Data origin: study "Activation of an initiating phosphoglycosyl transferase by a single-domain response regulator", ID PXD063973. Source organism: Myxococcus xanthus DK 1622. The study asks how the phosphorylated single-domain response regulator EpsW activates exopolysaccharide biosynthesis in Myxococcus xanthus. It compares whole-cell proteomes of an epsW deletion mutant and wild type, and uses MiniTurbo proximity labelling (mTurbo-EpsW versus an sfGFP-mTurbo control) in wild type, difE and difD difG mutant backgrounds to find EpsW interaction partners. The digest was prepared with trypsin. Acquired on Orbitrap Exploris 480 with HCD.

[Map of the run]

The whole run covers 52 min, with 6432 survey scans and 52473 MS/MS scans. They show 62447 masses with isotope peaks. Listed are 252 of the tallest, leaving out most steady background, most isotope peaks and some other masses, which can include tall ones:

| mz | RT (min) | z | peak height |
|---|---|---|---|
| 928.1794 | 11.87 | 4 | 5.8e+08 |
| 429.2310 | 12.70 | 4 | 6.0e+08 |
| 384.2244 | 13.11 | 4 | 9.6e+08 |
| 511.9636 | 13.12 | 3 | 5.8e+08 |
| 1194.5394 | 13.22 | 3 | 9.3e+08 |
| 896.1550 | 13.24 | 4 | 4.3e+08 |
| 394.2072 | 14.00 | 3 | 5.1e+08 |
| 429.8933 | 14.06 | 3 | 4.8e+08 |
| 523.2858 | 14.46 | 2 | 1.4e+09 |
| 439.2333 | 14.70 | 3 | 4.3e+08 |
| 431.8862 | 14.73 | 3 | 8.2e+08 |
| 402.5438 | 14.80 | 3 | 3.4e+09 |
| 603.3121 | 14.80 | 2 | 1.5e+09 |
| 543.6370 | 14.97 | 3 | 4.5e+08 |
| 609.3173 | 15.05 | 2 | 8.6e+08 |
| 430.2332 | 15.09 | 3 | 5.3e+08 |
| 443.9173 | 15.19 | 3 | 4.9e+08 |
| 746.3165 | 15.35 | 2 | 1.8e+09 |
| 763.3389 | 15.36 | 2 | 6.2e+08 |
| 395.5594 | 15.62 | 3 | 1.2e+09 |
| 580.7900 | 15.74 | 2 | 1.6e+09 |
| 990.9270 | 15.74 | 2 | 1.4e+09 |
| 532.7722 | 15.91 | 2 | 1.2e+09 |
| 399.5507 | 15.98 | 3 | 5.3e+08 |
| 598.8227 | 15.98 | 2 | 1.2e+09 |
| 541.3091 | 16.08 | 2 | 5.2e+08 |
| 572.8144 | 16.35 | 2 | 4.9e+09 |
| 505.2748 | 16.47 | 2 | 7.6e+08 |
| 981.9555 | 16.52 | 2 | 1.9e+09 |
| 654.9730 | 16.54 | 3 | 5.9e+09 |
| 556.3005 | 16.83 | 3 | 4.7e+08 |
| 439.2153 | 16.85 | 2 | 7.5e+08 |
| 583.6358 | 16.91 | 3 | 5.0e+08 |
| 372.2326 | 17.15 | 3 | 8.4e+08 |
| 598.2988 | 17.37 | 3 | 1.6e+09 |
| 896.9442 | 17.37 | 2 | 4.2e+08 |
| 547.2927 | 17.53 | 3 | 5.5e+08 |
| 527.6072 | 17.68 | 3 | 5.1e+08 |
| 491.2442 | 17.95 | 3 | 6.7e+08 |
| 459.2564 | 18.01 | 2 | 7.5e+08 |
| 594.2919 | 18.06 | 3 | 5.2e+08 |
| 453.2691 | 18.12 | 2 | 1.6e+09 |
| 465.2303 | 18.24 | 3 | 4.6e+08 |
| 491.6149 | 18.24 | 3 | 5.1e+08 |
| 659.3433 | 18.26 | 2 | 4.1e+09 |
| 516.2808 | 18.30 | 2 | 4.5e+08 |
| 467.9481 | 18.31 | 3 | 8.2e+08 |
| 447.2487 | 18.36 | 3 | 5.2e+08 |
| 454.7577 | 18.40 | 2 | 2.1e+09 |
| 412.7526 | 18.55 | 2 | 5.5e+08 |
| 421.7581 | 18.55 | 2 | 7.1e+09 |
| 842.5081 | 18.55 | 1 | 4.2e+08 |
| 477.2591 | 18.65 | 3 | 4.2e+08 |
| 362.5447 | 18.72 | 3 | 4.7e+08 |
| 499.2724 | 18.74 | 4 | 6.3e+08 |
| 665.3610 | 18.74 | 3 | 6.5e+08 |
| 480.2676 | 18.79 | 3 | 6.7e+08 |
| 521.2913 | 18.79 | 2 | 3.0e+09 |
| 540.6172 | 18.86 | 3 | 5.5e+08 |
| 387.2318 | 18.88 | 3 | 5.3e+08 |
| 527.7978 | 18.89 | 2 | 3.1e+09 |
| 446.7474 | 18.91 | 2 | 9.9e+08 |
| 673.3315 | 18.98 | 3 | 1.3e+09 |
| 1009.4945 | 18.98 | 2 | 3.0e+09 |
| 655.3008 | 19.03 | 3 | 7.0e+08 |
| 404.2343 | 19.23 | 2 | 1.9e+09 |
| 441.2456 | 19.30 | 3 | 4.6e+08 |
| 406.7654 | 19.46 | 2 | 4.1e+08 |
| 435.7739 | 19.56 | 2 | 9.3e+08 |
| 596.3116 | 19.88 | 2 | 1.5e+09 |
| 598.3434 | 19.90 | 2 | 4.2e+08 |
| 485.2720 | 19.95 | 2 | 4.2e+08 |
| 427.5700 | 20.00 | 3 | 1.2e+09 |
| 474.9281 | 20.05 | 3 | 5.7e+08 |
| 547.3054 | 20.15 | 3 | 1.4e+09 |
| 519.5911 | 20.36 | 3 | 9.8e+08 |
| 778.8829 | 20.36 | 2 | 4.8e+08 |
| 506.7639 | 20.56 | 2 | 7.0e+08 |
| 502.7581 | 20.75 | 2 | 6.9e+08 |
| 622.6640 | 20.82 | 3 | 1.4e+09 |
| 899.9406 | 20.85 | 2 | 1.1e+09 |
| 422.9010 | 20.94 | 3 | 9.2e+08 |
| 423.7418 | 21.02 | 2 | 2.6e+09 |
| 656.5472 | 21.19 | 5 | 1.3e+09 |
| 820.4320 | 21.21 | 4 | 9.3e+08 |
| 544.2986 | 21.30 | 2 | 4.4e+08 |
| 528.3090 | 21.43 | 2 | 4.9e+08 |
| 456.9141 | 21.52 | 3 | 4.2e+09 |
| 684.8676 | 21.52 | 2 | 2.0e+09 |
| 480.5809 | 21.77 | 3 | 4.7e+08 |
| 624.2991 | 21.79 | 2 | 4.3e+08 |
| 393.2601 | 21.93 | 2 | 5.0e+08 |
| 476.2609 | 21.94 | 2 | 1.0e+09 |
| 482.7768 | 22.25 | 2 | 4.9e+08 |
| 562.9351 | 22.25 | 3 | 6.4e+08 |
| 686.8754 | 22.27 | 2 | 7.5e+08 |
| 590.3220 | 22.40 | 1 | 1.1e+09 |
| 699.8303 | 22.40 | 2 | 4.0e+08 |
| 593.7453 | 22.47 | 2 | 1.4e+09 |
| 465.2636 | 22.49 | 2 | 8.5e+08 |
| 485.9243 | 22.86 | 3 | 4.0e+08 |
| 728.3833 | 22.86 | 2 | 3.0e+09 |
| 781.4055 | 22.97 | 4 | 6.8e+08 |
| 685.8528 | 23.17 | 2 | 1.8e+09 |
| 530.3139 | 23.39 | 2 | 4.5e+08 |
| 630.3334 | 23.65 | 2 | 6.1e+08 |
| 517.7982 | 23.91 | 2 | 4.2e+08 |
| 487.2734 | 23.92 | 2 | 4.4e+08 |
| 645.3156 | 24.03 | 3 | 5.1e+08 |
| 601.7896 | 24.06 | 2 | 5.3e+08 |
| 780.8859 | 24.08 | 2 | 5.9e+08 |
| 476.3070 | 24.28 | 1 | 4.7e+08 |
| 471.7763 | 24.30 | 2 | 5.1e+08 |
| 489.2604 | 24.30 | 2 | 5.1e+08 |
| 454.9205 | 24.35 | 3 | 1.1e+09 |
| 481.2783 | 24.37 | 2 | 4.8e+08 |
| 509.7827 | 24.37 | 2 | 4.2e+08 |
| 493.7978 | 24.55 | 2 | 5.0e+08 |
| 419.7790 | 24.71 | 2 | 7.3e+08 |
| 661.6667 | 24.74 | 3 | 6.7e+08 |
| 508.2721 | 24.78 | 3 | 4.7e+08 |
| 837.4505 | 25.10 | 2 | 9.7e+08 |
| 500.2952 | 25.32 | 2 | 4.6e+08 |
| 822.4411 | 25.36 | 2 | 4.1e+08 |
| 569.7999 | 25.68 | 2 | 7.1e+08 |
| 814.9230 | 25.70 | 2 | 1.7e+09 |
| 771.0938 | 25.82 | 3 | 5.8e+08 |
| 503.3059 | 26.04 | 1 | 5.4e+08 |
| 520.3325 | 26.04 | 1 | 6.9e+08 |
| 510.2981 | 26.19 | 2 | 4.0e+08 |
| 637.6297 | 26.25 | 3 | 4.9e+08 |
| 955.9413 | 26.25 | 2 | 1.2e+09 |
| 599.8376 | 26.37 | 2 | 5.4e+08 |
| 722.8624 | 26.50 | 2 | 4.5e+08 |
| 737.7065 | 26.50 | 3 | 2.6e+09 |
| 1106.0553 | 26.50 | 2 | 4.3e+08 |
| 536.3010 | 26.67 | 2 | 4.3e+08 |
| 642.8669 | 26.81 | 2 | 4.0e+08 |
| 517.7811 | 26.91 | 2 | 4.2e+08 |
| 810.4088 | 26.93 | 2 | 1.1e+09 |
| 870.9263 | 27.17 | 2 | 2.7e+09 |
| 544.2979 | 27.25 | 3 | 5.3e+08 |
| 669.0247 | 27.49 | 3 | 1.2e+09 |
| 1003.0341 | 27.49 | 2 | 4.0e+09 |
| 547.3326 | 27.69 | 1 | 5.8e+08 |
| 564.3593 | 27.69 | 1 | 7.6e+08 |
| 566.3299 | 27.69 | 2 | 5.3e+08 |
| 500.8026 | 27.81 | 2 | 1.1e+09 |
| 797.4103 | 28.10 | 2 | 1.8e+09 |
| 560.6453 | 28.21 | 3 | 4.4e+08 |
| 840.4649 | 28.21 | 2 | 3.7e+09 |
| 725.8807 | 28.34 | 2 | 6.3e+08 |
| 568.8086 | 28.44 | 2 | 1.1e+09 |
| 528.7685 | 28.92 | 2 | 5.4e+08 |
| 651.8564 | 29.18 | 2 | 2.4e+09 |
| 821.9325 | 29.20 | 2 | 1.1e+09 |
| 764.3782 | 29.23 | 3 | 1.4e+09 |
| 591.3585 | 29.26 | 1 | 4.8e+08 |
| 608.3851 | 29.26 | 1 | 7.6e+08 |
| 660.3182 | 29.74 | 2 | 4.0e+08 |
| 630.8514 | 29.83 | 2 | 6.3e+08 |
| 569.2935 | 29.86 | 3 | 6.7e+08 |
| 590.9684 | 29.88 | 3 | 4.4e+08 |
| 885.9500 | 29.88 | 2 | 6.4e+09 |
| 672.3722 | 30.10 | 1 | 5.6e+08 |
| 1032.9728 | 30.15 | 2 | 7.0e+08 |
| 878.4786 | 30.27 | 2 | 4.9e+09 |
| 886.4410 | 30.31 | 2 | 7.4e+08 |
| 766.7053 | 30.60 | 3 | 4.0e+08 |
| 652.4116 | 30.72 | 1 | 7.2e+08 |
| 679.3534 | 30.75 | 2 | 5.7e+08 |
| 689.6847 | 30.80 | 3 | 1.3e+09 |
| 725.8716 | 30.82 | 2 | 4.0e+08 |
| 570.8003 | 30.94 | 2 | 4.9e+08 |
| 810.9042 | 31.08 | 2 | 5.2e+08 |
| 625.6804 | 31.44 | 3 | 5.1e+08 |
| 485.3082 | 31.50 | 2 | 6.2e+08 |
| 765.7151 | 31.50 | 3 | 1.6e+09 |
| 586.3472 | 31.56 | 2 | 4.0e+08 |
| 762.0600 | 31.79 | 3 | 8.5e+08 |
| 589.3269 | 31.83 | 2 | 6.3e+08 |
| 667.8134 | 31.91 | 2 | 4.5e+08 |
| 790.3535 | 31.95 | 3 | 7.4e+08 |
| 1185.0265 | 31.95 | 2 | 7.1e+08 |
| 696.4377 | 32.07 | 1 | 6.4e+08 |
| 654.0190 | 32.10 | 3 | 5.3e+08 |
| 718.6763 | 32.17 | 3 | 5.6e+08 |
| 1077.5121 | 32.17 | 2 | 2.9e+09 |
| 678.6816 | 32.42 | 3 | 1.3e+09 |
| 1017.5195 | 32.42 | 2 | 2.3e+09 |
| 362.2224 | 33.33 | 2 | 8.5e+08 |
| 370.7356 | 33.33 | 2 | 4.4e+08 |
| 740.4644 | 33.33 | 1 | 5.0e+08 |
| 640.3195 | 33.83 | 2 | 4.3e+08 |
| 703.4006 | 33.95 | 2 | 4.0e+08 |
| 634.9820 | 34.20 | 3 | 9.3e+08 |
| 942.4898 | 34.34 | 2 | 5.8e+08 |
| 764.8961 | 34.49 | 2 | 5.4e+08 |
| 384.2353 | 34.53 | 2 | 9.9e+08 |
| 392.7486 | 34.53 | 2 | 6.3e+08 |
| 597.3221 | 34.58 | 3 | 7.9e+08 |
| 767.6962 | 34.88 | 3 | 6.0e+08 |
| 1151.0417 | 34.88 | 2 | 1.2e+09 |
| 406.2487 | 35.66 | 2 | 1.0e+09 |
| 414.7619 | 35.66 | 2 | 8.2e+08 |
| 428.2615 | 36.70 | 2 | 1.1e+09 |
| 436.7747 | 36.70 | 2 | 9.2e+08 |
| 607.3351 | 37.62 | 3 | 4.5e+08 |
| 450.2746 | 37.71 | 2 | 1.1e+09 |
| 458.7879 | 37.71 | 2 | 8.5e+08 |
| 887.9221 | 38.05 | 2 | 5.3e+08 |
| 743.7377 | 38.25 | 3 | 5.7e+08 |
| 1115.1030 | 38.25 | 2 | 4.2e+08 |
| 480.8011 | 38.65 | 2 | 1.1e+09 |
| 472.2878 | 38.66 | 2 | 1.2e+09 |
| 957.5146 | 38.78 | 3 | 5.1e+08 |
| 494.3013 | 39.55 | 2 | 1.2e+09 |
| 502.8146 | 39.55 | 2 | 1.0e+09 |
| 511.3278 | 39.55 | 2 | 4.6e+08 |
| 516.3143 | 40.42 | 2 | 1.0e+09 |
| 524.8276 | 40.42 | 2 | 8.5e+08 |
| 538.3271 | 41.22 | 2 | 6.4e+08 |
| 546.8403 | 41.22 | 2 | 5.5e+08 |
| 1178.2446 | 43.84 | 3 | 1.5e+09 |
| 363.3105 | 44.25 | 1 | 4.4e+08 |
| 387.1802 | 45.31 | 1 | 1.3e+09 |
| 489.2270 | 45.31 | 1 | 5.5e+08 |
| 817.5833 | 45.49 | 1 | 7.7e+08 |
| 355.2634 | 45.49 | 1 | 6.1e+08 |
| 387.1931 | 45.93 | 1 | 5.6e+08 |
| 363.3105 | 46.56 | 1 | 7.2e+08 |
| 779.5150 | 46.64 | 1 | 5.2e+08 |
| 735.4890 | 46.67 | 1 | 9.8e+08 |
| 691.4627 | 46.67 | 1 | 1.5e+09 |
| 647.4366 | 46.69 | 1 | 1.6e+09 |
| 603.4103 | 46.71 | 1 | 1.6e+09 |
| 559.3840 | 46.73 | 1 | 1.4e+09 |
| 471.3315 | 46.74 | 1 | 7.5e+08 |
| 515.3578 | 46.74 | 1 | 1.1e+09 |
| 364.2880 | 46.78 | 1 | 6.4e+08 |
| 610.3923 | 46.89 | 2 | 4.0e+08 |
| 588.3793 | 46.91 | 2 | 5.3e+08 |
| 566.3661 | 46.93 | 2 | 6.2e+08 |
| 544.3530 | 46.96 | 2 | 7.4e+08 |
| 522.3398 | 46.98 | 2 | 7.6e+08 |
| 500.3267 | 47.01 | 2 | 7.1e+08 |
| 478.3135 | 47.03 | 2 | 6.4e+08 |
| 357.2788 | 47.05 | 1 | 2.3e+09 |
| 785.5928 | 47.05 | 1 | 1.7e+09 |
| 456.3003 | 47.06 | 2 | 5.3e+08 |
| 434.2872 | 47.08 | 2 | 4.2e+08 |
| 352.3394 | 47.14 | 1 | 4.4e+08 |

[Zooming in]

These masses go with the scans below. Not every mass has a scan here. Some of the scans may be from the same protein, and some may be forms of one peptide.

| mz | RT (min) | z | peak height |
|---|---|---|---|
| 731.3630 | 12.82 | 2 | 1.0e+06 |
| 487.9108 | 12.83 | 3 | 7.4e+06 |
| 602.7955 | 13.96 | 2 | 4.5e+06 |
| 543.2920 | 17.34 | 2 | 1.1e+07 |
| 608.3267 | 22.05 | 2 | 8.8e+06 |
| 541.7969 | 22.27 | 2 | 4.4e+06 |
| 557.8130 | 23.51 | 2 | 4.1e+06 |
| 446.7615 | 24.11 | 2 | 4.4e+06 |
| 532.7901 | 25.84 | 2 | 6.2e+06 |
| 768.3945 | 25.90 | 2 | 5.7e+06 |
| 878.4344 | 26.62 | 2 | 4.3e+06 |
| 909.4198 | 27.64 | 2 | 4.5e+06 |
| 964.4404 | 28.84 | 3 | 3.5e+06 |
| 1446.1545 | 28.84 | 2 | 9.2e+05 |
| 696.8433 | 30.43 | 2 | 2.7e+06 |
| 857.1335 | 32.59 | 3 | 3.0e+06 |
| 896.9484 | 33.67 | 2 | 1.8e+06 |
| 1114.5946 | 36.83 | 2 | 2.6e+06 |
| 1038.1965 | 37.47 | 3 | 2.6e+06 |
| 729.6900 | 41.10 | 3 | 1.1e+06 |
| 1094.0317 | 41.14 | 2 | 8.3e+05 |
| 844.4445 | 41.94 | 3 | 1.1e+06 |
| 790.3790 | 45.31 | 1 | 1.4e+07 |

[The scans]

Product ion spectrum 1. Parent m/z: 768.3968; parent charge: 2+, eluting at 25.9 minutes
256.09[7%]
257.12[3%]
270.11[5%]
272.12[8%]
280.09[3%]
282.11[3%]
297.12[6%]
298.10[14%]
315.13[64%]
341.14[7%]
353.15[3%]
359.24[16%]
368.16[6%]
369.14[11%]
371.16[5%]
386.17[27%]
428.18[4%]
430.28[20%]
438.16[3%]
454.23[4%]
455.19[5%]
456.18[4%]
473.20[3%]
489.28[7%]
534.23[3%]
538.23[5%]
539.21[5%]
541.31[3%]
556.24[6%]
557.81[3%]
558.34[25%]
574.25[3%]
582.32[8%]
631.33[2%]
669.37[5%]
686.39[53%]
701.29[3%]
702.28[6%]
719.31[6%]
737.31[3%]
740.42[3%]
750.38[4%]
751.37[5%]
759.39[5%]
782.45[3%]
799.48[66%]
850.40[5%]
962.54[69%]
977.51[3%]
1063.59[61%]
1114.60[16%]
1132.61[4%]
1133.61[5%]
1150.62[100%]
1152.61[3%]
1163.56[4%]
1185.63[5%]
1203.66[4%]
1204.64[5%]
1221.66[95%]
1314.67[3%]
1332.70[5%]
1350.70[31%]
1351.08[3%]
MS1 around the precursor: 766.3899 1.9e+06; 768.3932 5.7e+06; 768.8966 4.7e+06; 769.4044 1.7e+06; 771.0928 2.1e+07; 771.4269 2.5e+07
Fragment ions:
ion	m/z
y3	359.24
y4	430.28
y5	558.34
y6	686.39
y7	799.48
y8	962.54
y9	1063.59
y10	1150.62
y11	1221.66
y12	1350.70
b3	315.13
b4	386.17
b5	473.20
b6	574.25
b7	737.31
b8	850.40
y5-NH3	541.31
y6-NH3	669.37
y7-NH3	782.45
y10-H2O	1132.61
y10-NH3	1133.61
y11-H2O	1203.66
y11-NH3	1204.64
y12-H2O	1332.70
b3-H2O	297.12
b3-NH3	298.10
b4-H2O	368.16
b4-NH3	369.14
b5-H2O	455.19
b5-NH3	456.18
b6-H2O	556.24
p-H2O 2+	759.39
internal QQ	257.12
internal AEA	272.12
Peptide: NAEASTYLQQALAR [99%]

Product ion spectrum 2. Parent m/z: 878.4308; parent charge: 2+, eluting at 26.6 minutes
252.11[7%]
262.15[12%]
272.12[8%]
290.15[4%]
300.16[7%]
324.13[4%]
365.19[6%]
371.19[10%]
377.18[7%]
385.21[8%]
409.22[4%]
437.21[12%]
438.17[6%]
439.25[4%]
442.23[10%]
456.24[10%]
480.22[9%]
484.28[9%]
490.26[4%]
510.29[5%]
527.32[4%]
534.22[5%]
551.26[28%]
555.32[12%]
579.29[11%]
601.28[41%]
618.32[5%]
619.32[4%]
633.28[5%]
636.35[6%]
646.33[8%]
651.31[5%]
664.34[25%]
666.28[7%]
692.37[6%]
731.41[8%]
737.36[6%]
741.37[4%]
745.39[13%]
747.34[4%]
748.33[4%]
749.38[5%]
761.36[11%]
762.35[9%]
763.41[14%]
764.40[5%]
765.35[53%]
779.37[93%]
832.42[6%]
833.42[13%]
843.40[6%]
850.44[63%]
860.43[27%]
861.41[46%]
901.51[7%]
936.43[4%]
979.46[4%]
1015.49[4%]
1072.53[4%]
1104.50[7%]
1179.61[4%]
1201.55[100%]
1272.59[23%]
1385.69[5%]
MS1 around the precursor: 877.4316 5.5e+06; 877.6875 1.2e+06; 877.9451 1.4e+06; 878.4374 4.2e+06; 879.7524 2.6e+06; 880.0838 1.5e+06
Fragment ions:
ion	m/z
y2	290.15
y10	1104.50
y11	1201.55
y11 2+	601.28
y12	1272.59
y13	1385.69
b3	300.16
b4	371.19
b5	484.28
b6	555.32
b8-H2O	731.41
a6	527.32
internal AEA	272.12
internal AEAL	385.21
Peptide: VAEALAPPAIEMSADDR [90%]

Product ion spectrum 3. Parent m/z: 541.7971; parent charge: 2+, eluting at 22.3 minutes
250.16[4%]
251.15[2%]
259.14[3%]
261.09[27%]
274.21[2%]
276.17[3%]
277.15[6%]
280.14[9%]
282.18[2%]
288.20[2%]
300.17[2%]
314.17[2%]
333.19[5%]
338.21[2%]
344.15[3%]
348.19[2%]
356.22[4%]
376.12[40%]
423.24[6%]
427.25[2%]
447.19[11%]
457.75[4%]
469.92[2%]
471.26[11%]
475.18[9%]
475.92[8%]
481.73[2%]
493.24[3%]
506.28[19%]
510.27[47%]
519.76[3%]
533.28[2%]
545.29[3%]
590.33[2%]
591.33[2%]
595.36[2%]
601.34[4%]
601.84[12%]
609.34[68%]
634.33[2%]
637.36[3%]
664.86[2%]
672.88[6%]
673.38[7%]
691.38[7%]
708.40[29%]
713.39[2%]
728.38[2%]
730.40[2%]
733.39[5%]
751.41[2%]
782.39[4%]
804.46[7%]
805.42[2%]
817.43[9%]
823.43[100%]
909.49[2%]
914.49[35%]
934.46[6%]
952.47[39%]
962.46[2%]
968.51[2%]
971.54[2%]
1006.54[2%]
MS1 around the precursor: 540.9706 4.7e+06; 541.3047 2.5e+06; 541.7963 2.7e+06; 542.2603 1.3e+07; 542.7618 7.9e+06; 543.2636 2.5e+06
Fragment ions:
ion	m/z
y2	288.20
y6	730.40
y7	817.43
y8	914.49
y8 2+	457.75
y9 2+	506.28
y6-NH3	713.39
p-NH3 2+	533.28
Peptide: APPSAEELLR [90%]

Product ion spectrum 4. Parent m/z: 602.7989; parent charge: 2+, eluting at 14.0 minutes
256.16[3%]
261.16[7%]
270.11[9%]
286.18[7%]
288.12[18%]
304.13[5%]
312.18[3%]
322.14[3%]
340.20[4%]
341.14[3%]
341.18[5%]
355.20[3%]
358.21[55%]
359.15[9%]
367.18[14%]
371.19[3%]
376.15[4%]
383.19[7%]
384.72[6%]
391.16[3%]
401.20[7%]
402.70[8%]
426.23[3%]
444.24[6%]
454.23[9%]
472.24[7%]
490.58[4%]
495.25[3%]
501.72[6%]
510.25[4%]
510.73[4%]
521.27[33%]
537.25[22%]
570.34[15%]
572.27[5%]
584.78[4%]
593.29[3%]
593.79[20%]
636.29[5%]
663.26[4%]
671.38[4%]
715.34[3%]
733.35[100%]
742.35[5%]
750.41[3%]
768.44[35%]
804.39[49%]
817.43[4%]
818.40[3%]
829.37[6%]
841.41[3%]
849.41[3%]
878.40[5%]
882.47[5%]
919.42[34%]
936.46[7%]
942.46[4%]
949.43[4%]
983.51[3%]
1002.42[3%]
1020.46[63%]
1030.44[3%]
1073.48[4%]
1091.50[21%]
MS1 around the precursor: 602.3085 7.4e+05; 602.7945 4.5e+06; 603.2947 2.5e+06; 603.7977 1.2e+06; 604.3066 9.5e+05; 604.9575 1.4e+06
Fragment ions:
ion	m/z
y2	261.16
y3	358.21
y4	521.27
y6	733.35
y6 2+	367.18
y7	804.39
y7 2+	402.70
y8	919.42
y9	1020.46
y9 2+	510.73
y10	1091.50
b3	286.18
b4	401.20
b5	472.24
y3-H2O	340.20
y3-NH3	341.18
y6-H2O	715.34
y10-H2O	1073.48
y10-H2O 2+	537.25
b4-H2O	383.19
b5-H2O	454.23
b8-H2O	829.37
p-H2O 2+	593.79
internal ATD-H2O	270.11
internal ATD	288.12
internal PDY	376.15
Peptide: LATDAPDYPNK [90%]
Probable co-eluting peptide: GYTNPTPVQAR (2+), giving b3 322.14, y5 570.34, y6 671.38, y7 768.44

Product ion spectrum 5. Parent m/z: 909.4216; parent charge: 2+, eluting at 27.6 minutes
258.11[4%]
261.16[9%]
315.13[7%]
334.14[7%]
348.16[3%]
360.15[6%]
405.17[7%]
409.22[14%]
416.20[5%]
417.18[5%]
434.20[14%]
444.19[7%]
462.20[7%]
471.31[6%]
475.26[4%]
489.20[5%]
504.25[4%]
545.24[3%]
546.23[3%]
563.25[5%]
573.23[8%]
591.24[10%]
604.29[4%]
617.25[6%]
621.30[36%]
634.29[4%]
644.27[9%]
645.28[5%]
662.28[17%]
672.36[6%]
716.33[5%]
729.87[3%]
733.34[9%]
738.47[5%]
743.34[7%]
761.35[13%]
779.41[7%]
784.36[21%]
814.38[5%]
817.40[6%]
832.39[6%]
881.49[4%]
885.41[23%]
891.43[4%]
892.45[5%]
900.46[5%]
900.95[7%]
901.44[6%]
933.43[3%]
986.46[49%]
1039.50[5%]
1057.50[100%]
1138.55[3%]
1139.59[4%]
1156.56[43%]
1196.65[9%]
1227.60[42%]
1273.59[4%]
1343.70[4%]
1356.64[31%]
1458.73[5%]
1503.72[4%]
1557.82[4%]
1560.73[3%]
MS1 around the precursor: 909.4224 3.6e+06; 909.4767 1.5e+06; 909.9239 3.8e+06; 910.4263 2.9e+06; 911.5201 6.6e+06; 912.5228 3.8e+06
Fragment ions:
ion	m/z
y3	409.22
y5	621.30
y6	784.36
y7	885.41
y8	986.46
y9	1057.50
y10	1156.56
y11	1227.60
y12	1356.64
y13	1503.72
y14	1560.73
b3	258.11
b4	315.13
b5	462.20
b6	591.24
b7	662.28
b8	761.35
b9	832.39
b10	933.43
y10-H2O	1138.55
b5-H2O	444.19
b6-H2O	573.23
b7-H2O	644.27
b8-H2O	743.34
b9-H2O	814.38
a5	434.20
a6	563.25
internal EGF	334.14
internal FEA	348.16
internal GFEA	405.17
Peptide: AGEGFEAVATTYPDSFR [99%]

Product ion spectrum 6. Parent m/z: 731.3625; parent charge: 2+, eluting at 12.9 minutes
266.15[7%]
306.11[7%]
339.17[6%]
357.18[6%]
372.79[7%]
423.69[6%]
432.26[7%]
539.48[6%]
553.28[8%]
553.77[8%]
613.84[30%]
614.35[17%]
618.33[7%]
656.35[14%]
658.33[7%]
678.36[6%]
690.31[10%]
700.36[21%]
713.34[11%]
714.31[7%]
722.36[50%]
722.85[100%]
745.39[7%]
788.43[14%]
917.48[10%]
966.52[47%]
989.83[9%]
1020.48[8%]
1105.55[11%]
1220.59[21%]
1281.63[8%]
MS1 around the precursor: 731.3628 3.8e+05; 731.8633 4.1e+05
Fragment ions:
ion	m/z
y3	432.26
y5	618.33
y7	788.43
y8	917.48
y10	1105.55
y10 2+	553.28
y11	1220.59
b3	357.18
y12-H2O 2+	658.33
b3-H2O	339.17
b7-NH3	714.31
p-H2O 2+	722.36
p-NH3 2+	722.85
Peptide: QLDSTEGLADREK [99%]

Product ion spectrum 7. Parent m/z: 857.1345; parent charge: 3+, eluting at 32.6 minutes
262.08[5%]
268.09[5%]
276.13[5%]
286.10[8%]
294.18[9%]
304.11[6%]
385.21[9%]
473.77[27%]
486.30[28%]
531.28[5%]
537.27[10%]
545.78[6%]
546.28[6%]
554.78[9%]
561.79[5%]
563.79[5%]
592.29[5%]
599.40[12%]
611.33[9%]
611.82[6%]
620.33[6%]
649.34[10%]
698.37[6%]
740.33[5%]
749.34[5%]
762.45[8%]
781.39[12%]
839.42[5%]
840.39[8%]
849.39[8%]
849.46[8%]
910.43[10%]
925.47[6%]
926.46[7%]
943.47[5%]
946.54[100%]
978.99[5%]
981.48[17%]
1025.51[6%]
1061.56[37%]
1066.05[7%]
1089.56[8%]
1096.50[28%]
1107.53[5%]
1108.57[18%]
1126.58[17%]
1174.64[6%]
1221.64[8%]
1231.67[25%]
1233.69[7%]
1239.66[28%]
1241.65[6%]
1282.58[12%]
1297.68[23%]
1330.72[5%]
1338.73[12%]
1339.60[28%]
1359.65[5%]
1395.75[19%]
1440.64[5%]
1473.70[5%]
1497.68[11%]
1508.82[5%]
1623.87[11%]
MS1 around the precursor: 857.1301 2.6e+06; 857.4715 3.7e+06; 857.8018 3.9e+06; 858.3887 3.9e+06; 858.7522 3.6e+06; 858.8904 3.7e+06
Fragment ions:
ion	m/z
y4	486.30
y5	599.40
y6	762.45
y8	946.54
y8 2+	473.77
y9	1061.56
y9 2+	531.28
y10	1174.64
y11	1231.67
y12	1330.72
b10	1025.51
b11	1126.58
b11 2+	563.79
b12	1239.66
b12 2+	620.33
b13	1338.73
b14	1395.75
b14 2+	698.37
b15	1508.82
b16	1623.87
b11-H2O	1108.57
b11-H2O 2+	554.78
b12-H2O	1221.64
b12-H2O 2+	611.33
internal VGID	385.21
Peptide: VVTTLHGTDTTLVGIDPSYLPITR [90%]

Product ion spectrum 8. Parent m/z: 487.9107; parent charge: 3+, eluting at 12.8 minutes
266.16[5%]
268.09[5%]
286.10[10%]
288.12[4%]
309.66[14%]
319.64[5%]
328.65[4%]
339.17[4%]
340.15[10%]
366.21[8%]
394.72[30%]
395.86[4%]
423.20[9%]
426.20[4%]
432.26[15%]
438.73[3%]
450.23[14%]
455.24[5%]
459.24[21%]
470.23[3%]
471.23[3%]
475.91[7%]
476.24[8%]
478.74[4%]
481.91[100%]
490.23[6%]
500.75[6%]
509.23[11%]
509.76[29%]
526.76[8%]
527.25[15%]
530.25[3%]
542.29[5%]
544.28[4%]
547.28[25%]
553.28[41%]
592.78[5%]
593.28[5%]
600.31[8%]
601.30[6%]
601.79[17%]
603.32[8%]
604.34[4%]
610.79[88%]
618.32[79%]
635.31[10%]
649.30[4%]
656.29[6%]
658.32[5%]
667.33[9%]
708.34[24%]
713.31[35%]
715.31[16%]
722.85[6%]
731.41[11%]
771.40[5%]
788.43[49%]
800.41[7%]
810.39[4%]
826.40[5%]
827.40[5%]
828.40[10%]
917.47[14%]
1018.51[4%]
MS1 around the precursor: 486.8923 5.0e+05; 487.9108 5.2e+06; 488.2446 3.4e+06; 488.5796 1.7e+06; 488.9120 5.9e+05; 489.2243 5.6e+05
The same neutral mass as scan 6, in a different charge state and at about the same time. Recurring here: that scan's y3, y5, y7, y8 and y10 2+.
Fragment ions:
ion	m/z
y3	432.26
y4	547.28
y5	618.32
y5 2+	309.66
y6	731.41
y6 2+	366.21
y7	788.43
y7 2+	394.72
y8	917.47
y8 2+	459.24
y9	1018.51
y9 2+	509.76
y10 2+	553.28
y11 2+	610.79
y12 2+	667.33
b12 2+	658.32
y4-NH3	530.25
y5-H2O	600.31
y5-NH3	601.30
y7-NH3	771.40
y8-H2O 2+	450.23
y9-H2O 2+	500.75
y10-H2O 2+	544.28
y11-H2O 2+	601.79
b3-H2O	339.17
b3-NH3	340.15
b4-H2O	426.20
b5-H2O	527.25
b6-H2O	656.29
b7-H2O	713.31
b8-H2O	826.40
b12-H2O 2+	649.30
p-H2O 3+	481.91
internal TEG	288.12
b8-H2O isotope	827.40
Peptide: QLDSTEGLADREK [99%]

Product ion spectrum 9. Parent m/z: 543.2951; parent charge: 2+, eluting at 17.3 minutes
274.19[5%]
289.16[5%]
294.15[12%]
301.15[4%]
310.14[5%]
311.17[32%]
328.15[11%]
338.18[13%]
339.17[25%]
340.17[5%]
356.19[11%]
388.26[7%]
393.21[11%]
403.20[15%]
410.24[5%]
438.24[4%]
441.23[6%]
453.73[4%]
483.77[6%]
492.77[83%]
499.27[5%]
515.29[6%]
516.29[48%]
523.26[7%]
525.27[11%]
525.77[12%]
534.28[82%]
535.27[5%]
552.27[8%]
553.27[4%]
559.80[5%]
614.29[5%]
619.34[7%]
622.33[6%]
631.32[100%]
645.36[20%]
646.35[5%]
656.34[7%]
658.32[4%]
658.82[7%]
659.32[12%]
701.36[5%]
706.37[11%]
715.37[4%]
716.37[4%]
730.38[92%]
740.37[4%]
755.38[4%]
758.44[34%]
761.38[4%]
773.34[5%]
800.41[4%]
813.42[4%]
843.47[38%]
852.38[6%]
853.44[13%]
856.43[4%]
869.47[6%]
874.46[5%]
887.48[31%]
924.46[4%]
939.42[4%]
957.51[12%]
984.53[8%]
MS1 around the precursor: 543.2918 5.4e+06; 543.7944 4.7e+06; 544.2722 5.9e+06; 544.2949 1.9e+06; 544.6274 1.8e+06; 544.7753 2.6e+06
Fragment ions:
ion	m/z
y4	388.26
y6	645.36
y7	758.44
y8	887.48
y9	984.53
y9 2+	492.77
b3	328.15
b4	441.23
y8-H2O	869.47
y9-H2O 2+	483.77
b3-H2O	310.14
Peptide: TPELEQGLAK [99%]

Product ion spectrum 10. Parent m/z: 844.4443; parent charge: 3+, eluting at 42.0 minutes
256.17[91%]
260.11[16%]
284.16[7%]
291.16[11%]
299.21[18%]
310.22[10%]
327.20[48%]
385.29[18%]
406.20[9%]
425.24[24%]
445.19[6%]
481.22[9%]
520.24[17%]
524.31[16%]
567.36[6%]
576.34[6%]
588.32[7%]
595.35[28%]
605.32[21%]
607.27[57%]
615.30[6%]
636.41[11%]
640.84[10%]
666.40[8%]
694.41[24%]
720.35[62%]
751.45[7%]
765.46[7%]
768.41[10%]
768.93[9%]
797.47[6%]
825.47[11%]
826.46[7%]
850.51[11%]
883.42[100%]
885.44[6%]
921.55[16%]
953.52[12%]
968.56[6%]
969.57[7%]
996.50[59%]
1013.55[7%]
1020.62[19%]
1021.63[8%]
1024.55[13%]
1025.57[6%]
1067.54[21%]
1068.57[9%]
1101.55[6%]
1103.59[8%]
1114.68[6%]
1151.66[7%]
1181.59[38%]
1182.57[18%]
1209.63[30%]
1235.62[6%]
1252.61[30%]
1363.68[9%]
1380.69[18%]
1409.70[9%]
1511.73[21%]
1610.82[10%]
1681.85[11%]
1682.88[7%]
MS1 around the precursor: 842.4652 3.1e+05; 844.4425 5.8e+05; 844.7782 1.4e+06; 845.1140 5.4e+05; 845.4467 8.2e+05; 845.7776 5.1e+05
Fragment ions:
ion	m/z
y3	291.16
y4	406.20
y5	520.24
y6	607.27
y7	720.35
y8	883.42
y9	996.50
y10	1067.54
y11	1181.59
y12	1252.61
y13	1380.69
y14	1511.73
y16	1681.85
b3	256.17
b4	327.20
b7	636.41
b8	751.45
b9	850.51
b10	921.55
b11	1020.62
b12	1151.66
a4	299.21
internal MQ	260.11
internal PVL	310.22
internal PVLD	425.24
internal PVLDV	524.31
internal PVLDVA	595.35
Peptide: AALAPVLDVAVMQANALYLSNDSGK [99%]

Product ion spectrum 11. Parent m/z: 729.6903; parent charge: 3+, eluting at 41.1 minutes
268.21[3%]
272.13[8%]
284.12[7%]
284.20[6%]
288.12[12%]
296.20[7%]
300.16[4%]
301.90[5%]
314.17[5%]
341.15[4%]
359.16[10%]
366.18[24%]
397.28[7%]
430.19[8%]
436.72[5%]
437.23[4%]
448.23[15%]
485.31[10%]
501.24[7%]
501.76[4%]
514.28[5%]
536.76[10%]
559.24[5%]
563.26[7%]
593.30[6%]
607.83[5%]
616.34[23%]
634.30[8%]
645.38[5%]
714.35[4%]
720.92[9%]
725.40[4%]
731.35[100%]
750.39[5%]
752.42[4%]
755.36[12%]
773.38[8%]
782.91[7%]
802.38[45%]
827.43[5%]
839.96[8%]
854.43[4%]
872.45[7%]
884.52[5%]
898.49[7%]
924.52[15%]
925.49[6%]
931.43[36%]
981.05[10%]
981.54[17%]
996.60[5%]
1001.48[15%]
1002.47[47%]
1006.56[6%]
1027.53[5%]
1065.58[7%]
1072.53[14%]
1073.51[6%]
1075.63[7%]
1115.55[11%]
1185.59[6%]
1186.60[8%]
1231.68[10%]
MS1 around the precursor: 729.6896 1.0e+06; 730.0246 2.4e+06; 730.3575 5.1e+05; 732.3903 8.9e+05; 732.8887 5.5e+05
Fragment ions:
ion	m/z
y3	448.23
y4	563.26
y5	634.30
y6	731.35
y6 2+	366.18
y7	802.38
y8	931.43
y9	1002.47
y10	1115.55
y11	1186.60
b3	288.12
b4	359.16
b5	430.19
b6	559.24
b8	773.38
b9	872.45
b10	1001.48
b11	1072.53
b12	1185.59
b8-H2O	755.36
b9-H2O	854.43
internal AEA	272.13
internal PAD	284.12
internal VEA	300.16
internal EAL	314.17
Peptide: SAEAAETLVEALAEAPADWSR [99%]

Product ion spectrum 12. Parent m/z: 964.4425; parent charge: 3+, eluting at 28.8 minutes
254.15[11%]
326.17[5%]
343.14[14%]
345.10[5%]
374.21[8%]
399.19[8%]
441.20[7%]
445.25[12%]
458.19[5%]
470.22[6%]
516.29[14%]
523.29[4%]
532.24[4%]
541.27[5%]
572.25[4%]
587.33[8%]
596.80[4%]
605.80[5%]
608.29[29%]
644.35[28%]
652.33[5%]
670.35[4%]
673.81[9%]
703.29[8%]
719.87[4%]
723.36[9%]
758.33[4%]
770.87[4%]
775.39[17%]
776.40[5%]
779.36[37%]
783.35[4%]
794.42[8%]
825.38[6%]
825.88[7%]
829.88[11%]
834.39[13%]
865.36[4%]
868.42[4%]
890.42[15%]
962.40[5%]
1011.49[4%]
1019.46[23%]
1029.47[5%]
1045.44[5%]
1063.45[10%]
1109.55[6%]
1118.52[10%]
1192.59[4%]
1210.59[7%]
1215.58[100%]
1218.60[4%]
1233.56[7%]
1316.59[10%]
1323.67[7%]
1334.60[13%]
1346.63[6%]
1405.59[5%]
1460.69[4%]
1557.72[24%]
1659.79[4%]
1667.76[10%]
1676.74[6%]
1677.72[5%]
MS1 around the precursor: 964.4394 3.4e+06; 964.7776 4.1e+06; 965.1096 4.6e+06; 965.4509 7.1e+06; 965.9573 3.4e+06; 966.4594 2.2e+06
Fragment ions:
ion	m/z
y3	374.21
y4	445.25
y5	516.29
y6	587.33
y7	644.35
y8	775.39
y9	890.42
y10	1019.46
y11	1118.52
y12	1215.58
y12 2+	608.29
y13	1346.63
y13 2+	673.81
y15	1557.72
y15 2+	779.36
y16 2+	829.88
b7	670.35
b11	1029.47
b13	1233.56
b14	1334.60
b17	1676.74
b3-H2O	254.15
b6-H2O	523.29
b7-H2O	652.33
b8-H2O	723.36
b14-H2O	1316.59
internal PVE	326.17
internal PNM	343.14
internal PTAE	399.19
internal PVED	441.20
internal PTAEA	470.22
internal PTAEAA	541.27
Peptide: ATVPTAEAAGC(cam)GFTPNMPVEDMGAAAQAR [99%]

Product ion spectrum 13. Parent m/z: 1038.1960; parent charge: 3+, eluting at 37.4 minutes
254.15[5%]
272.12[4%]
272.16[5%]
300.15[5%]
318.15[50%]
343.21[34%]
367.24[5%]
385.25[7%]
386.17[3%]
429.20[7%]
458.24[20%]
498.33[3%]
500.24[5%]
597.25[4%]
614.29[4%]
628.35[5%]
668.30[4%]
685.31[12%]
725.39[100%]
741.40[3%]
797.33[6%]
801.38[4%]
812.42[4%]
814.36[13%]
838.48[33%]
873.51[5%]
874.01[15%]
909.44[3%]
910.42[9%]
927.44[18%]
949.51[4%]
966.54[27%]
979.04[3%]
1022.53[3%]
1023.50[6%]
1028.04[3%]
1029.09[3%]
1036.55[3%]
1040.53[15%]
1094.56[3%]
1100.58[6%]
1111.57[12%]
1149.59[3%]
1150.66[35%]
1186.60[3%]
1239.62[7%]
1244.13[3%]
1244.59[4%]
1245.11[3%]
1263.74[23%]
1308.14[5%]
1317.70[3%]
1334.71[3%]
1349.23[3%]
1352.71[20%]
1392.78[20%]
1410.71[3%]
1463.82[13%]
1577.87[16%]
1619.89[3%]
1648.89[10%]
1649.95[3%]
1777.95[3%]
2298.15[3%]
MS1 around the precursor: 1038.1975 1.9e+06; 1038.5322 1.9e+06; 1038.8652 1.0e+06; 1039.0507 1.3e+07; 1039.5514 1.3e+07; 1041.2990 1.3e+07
Fragment ions: -
Peptide: unidentified
Some peaks fit a peptide that may have been co-isolated: DIAEANAELLAQLPGIDPAR (2+), giving b3 300.15, y3 343.21, b4 429.20, y4 458.24, b5 500.24, b7 685.31, y7 725.39, b8 814.36, y8 838.48, b9 927.44, y9 966.54, b10 1040.53, b11 1111.57, y11 1150.66, b12 1239.62, y12 1263.74, b13 1352.71, y13 1392.78, y14 1463.82, y15 1577.87, y16 1648.89, y17 1777.95

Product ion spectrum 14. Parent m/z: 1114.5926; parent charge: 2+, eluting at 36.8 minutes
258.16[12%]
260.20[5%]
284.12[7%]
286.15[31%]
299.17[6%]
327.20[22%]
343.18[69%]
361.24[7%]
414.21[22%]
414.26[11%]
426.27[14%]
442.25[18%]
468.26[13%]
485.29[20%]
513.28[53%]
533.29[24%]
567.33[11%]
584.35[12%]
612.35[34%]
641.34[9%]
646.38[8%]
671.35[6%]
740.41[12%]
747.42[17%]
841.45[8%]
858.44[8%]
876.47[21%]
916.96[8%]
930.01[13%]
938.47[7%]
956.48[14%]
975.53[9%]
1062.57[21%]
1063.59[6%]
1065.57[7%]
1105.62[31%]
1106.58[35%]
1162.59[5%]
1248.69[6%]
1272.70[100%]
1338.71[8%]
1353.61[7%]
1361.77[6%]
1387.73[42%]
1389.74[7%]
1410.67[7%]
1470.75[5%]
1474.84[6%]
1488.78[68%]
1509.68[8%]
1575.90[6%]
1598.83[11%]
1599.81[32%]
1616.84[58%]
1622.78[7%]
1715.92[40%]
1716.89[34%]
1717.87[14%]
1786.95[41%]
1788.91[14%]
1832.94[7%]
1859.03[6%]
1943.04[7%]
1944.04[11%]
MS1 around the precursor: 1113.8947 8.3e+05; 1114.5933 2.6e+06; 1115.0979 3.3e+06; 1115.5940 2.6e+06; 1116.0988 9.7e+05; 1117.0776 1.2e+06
Fragment ions:
ion	m/z
y2	260.20
y3	361.24
y5	533.29
y6	646.38
y7	747.42
y8	876.47
y9	975.53
y10	1062.57
y12	1272.70
y13	1387.73
y14	1488.78
y15	1616.84
y16	1715.92
y17	1786.95
y19	1943.04
b2	286.15
b3	343.18
b4	442.25
b5	513.28
b6	612.35
b7	740.41
b8	841.45
b9	956.48
y15-H2O	1598.83
y15-NH3	1599.81
b9-H2O	938.47
a2	258.16
a5	485.29
a6	584.35
internal AVQ	299.17
internal GVAV	327.20
internal WGVA	414.21
y19 isotope	1944.04
Peptide: VWGVAVQTDPLSVETLGDTLK [99%]

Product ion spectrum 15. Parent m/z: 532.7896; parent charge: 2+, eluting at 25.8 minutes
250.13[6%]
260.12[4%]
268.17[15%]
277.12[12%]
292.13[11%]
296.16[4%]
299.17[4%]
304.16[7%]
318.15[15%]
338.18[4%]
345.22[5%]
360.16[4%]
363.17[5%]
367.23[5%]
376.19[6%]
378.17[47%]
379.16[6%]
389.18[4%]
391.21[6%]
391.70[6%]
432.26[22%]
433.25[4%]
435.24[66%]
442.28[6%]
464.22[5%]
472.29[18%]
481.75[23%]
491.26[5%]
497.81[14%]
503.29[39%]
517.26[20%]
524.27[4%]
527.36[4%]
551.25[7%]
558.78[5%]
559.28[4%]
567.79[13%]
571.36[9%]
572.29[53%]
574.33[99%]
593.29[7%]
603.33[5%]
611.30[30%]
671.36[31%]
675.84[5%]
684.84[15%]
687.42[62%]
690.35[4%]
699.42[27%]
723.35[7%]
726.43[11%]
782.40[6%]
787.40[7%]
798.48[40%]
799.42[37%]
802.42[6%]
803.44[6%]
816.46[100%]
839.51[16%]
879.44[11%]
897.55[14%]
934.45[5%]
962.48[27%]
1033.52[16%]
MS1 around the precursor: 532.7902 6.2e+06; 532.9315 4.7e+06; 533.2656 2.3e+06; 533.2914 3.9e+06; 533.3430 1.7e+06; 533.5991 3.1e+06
Fragment ions:
ion	m/z
y3	345.22
y4	432.26
y5	503.29
y6	574.33
y7	687.42
y8	816.46
b3	378.17
b4	491.26
b3-H2O	360.16
p-NH3 2+	524.27
Peptide: TFEIAASLGR [99%]
Probable co-eluting peptide: DLFSTAYQVHPYR (3+), giving y2 338.18, b3 376.19, y3 435.24, y4 572.29, y5 671.36, y6 799.42, y7 962.48, y8 1033.52

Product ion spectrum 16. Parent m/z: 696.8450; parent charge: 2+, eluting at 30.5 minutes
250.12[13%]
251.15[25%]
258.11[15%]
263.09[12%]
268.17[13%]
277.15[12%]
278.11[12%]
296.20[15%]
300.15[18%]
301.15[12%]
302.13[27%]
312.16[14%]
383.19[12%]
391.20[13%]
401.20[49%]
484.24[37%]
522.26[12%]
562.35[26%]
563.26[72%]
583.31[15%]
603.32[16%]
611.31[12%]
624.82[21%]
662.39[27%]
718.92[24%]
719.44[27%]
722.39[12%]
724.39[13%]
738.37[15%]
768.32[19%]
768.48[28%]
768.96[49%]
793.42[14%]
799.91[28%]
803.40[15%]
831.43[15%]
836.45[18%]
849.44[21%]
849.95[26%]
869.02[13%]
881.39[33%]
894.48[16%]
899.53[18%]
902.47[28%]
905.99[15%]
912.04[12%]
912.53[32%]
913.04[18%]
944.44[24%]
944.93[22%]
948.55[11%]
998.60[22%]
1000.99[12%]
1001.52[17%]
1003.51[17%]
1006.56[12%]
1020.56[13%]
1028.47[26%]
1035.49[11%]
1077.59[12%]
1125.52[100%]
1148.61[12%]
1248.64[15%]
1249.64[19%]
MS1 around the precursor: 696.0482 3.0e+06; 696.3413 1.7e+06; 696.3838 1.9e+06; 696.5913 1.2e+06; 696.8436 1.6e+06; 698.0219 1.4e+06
Fragment ions:
ion	m/z
y6	768.32
y7	881.39
y8	1028.47
y9	1125.52
y9 2+	563.26
b3	268.17
Peptide: GPLPFIEDDYAR [90%]

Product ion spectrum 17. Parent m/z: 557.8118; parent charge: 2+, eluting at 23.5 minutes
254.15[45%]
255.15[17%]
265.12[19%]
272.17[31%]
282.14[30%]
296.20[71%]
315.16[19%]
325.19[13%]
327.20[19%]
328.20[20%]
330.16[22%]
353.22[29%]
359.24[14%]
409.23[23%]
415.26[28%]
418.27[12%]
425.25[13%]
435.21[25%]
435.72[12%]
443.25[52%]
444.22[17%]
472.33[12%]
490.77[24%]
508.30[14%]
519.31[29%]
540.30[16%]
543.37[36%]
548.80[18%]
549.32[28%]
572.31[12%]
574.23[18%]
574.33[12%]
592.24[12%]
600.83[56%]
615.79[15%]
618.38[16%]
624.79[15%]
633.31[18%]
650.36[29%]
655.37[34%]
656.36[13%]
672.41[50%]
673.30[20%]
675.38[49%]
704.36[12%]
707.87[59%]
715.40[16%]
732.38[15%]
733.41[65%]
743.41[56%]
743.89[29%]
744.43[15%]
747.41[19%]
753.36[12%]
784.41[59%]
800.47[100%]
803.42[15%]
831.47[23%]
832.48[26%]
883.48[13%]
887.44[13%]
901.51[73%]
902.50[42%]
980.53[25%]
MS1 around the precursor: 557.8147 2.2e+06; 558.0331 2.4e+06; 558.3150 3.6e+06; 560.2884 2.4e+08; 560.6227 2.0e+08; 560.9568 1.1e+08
Fragment ions:
ion	m/z
y3	359.24
y4	472.33
y5	543.37
y6	672.41
y8	800.47
y9	901.51
b4	315.16
y6-NH3	655.37
Peptide: GGVTGAEALLAR [85%]
Probable co-eluting peptide: ETSHHVLTVEDPVEFVHPR (4+), giving y2 272.17, y3 409.23, y6 784.41, y7 883.48, y8 980.53

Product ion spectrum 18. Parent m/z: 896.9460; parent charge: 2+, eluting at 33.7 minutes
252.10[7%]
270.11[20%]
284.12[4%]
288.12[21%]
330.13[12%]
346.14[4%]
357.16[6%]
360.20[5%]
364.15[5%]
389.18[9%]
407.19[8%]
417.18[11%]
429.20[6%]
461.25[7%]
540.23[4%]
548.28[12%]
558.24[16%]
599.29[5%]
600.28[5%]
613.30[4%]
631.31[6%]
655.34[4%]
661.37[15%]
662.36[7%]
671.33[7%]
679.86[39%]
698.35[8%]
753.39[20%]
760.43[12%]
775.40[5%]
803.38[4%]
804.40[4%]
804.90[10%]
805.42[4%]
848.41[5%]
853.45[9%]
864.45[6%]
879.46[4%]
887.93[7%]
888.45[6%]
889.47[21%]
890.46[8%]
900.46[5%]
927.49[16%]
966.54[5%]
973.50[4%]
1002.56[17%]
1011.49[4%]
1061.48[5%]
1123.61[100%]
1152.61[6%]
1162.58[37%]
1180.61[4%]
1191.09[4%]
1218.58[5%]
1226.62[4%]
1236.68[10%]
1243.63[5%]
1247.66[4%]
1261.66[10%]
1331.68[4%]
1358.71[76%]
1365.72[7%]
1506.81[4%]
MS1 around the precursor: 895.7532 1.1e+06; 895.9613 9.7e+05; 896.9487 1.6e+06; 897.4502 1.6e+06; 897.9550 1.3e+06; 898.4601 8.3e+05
Fragment ions:
ion	m/z
y4	360.20
y5	461.25
y6	548.28
y7	661.37
y8	760.43
y9	889.47
y10	1002.56
y11	1162.58
y12	1261.66
y13	1358.71
y13 2+	679.86
y14 2+	753.39
b3	288.12
b6	631.31
b3-H2O	270.11
b4-H2O	417.18
b6-H2O	613.30
p-H2O 2+	887.93
internal PVC(cam)	357.16
internal PVC(cam)LE	599.29
internal PVC(cam)LEV	698.35
Peptide: EGTFPVC(cam)LEVLSTGGAR [99%]
Probable co-eluting peptide: AEEVEIPVPDVVADVGR (2+), giving b3 330.13, b4 429.20, b5 558.24, y9 927.49, y11 1123.61

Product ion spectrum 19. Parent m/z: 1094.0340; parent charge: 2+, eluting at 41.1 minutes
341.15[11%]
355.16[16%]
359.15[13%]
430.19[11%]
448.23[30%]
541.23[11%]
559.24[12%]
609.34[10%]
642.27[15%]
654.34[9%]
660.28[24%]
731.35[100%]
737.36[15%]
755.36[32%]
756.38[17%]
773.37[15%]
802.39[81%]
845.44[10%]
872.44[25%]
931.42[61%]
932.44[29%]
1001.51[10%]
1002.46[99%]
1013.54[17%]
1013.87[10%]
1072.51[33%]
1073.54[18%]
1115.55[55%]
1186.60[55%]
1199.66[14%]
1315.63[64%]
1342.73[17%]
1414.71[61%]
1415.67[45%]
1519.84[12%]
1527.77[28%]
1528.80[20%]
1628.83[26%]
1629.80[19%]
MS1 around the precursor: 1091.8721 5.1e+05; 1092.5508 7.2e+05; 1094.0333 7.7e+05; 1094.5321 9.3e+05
Same neutral mass as scan 11, at another charge and at about the same time. Recurring here: that scan's b11, y3, y6, y7, y8, y9, y10 and y11.
Fragment ions:
ion	m/z
y3	448.23
y6	731.35
y7	802.39
y8	931.42
y9	1002.46
y10	1115.55
y11	1186.60
y12	1315.63
y13	1414.71
y14	1527.77
y15	1628.83
b4	359.15
b5	430.19
b6	559.24
b7	660.28
b8	773.37
b9	872.44
b11	1072.51
b4-H2O	341.15
b6-H2O	541.23
b7-H2O	642.27
b8-H2O	755.36
internal APAD	355.16
Peptide: SAEAAETLVEALAEAPADWSR [99%]

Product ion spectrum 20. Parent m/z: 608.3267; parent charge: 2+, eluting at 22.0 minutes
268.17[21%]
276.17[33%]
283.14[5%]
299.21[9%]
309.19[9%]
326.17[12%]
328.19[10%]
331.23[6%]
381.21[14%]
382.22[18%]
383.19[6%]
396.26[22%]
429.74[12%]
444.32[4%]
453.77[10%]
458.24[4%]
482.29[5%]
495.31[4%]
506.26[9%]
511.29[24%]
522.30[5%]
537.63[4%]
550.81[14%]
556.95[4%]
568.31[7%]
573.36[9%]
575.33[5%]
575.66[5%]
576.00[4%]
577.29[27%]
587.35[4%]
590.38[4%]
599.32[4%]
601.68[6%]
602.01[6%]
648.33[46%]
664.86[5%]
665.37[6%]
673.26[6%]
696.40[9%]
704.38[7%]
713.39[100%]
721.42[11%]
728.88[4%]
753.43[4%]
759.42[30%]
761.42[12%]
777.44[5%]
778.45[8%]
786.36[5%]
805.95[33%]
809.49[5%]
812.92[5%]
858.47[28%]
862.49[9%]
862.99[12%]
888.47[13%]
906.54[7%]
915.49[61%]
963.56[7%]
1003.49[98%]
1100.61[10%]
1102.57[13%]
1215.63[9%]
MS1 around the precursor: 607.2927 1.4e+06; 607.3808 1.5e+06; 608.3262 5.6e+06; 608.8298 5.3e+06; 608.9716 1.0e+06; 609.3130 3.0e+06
Fragment ions:
ion	m/z
y3	331.23
y5	573.36
y7	759.42
y8	888.47
y9	1003.49
y10	1102.57
b3	328.19
p-H2O 2+	599.32
Peptide: LVDEGEELLAK [99%]

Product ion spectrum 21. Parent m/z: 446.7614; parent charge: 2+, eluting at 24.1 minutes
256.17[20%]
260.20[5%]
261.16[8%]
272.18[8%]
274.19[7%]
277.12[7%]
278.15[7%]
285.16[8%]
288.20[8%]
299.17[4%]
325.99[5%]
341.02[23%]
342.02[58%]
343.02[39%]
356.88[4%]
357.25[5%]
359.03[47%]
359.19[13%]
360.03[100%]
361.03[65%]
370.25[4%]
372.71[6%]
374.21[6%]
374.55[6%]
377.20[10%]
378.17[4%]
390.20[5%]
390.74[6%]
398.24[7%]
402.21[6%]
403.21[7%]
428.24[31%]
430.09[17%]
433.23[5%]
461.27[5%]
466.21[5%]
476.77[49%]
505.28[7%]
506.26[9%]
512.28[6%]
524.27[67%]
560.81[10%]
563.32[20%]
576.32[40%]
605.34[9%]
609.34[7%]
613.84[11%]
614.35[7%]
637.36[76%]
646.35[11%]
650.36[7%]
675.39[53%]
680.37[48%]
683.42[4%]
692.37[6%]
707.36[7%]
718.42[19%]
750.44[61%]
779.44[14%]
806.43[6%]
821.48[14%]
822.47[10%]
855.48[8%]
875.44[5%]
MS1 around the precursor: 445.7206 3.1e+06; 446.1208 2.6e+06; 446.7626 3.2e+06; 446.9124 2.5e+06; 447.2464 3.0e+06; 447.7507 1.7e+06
Fragment ions:
ion	m/z
y3	377.20
y4	524.27
y5	637.36
y6	750.44
y7	821.48
b3	256.17
y3-H2O	359.19
y4-H2O	506.26
internal FET	378.17
internal LFE	390.20
Peptide: AALLFETK [90%]

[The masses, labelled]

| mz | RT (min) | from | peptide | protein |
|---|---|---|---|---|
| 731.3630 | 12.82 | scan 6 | QLDSTEGLADREK | TPR domain protein (Q1CZW2) |
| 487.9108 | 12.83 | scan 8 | QLDSTEGLADREK | TPR domain protein (Q1CZW2) |
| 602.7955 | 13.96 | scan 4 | LATDAPDYPNK | TPR domain protein (Q1CZW2) |
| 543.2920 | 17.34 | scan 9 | TPELEQGLAK | TPR domain protein (Q1CZW2) |
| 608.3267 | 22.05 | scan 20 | LVDEGEELLAK | TPR domain protein (Q1CZW2) |
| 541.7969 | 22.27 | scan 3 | APPSAEELLR | TPR domain protein (Q1CZW2) |
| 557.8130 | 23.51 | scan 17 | GGVTGAEALLAR | Tetratricopeptide repeat protein (Q1CX67) |
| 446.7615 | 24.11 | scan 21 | AALLFETK | TPR domain protein (Q1CZW2) |
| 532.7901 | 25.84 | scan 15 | TFEIAASLGR | TPR domain protein (Q1CZW2) |
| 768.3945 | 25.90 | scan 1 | NAEASTYLQQALAR | TPR domain protein (Q1CZW2) |
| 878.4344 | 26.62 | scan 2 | VAEALAPPAIEMSADDR | Tetratricopeptide repeat protein (Q1CX67) |
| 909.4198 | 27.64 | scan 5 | AGEGFEAVATTYPDSFR | TPR domain protein (Q1CZW2) |
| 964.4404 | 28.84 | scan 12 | ATVPTAEAAGC(cam)GFTPNMPVEDMGAAAQAR | TPR domain protein (Q1CZW2) |
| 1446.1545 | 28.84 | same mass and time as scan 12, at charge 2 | ATVPTAEAAGC(cam)GFTPNMPVEDMGAAAQAR | TPR domain protein (Q1CZW2) |
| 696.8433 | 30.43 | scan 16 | GPLPFIEDDYAR | Tetratricopeptide repeat protein (Q1CX67) |
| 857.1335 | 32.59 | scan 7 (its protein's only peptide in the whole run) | VVTTLHGTDTTLVGIDPSYLPITR | Glycosyl transferase, group 1 family protein (Q1CZ47) (rests on one peptide) |
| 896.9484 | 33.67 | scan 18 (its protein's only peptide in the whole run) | EGTFPVC(cam)LEVLSTGGAR | Serine/threonine protein kinase (Q1DB32) (rests on one peptide) |
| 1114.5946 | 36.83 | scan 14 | VWGVAVQTDPLSVETLGDTLK | TPR domain protein (Q1CZW2) |
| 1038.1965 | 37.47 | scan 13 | no label | - |
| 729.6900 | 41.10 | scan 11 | SAEAAETLVEALAEAPADWSR | Tetratricopeptide repeat protein (Q1CX67) |
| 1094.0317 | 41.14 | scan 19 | SAEAAETLVEALAEAPADWSR | Tetratricopeptide repeat protein (Q1CX67) |
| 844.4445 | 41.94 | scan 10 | AALAPVLDVAVMQANALYLSNDSGK | TPR domain protein (Q1CZW2) |
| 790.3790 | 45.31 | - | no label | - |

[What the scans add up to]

- Scans 1, 3, 4, 5, 6, 8, 9, 10, 12, 14, 15, 20 and 21: 12 peptides of TPR domain protein (MXAN_5924, Q1CZW2). These scans cover residues 72-104, 112-125, 143-171, 186-210, 233-240, 250-266, 330-350, 392-412 and 427-437 of its 446 residues.
- Scans 2, 11, 16, 17 and 19: 4 peptides of Tetratricopeptide repeat protein (MXAN_6891, Q1CX67). These scans cover residues 33-44, 151-162, 172-192 and 262-278 of its 451 residues.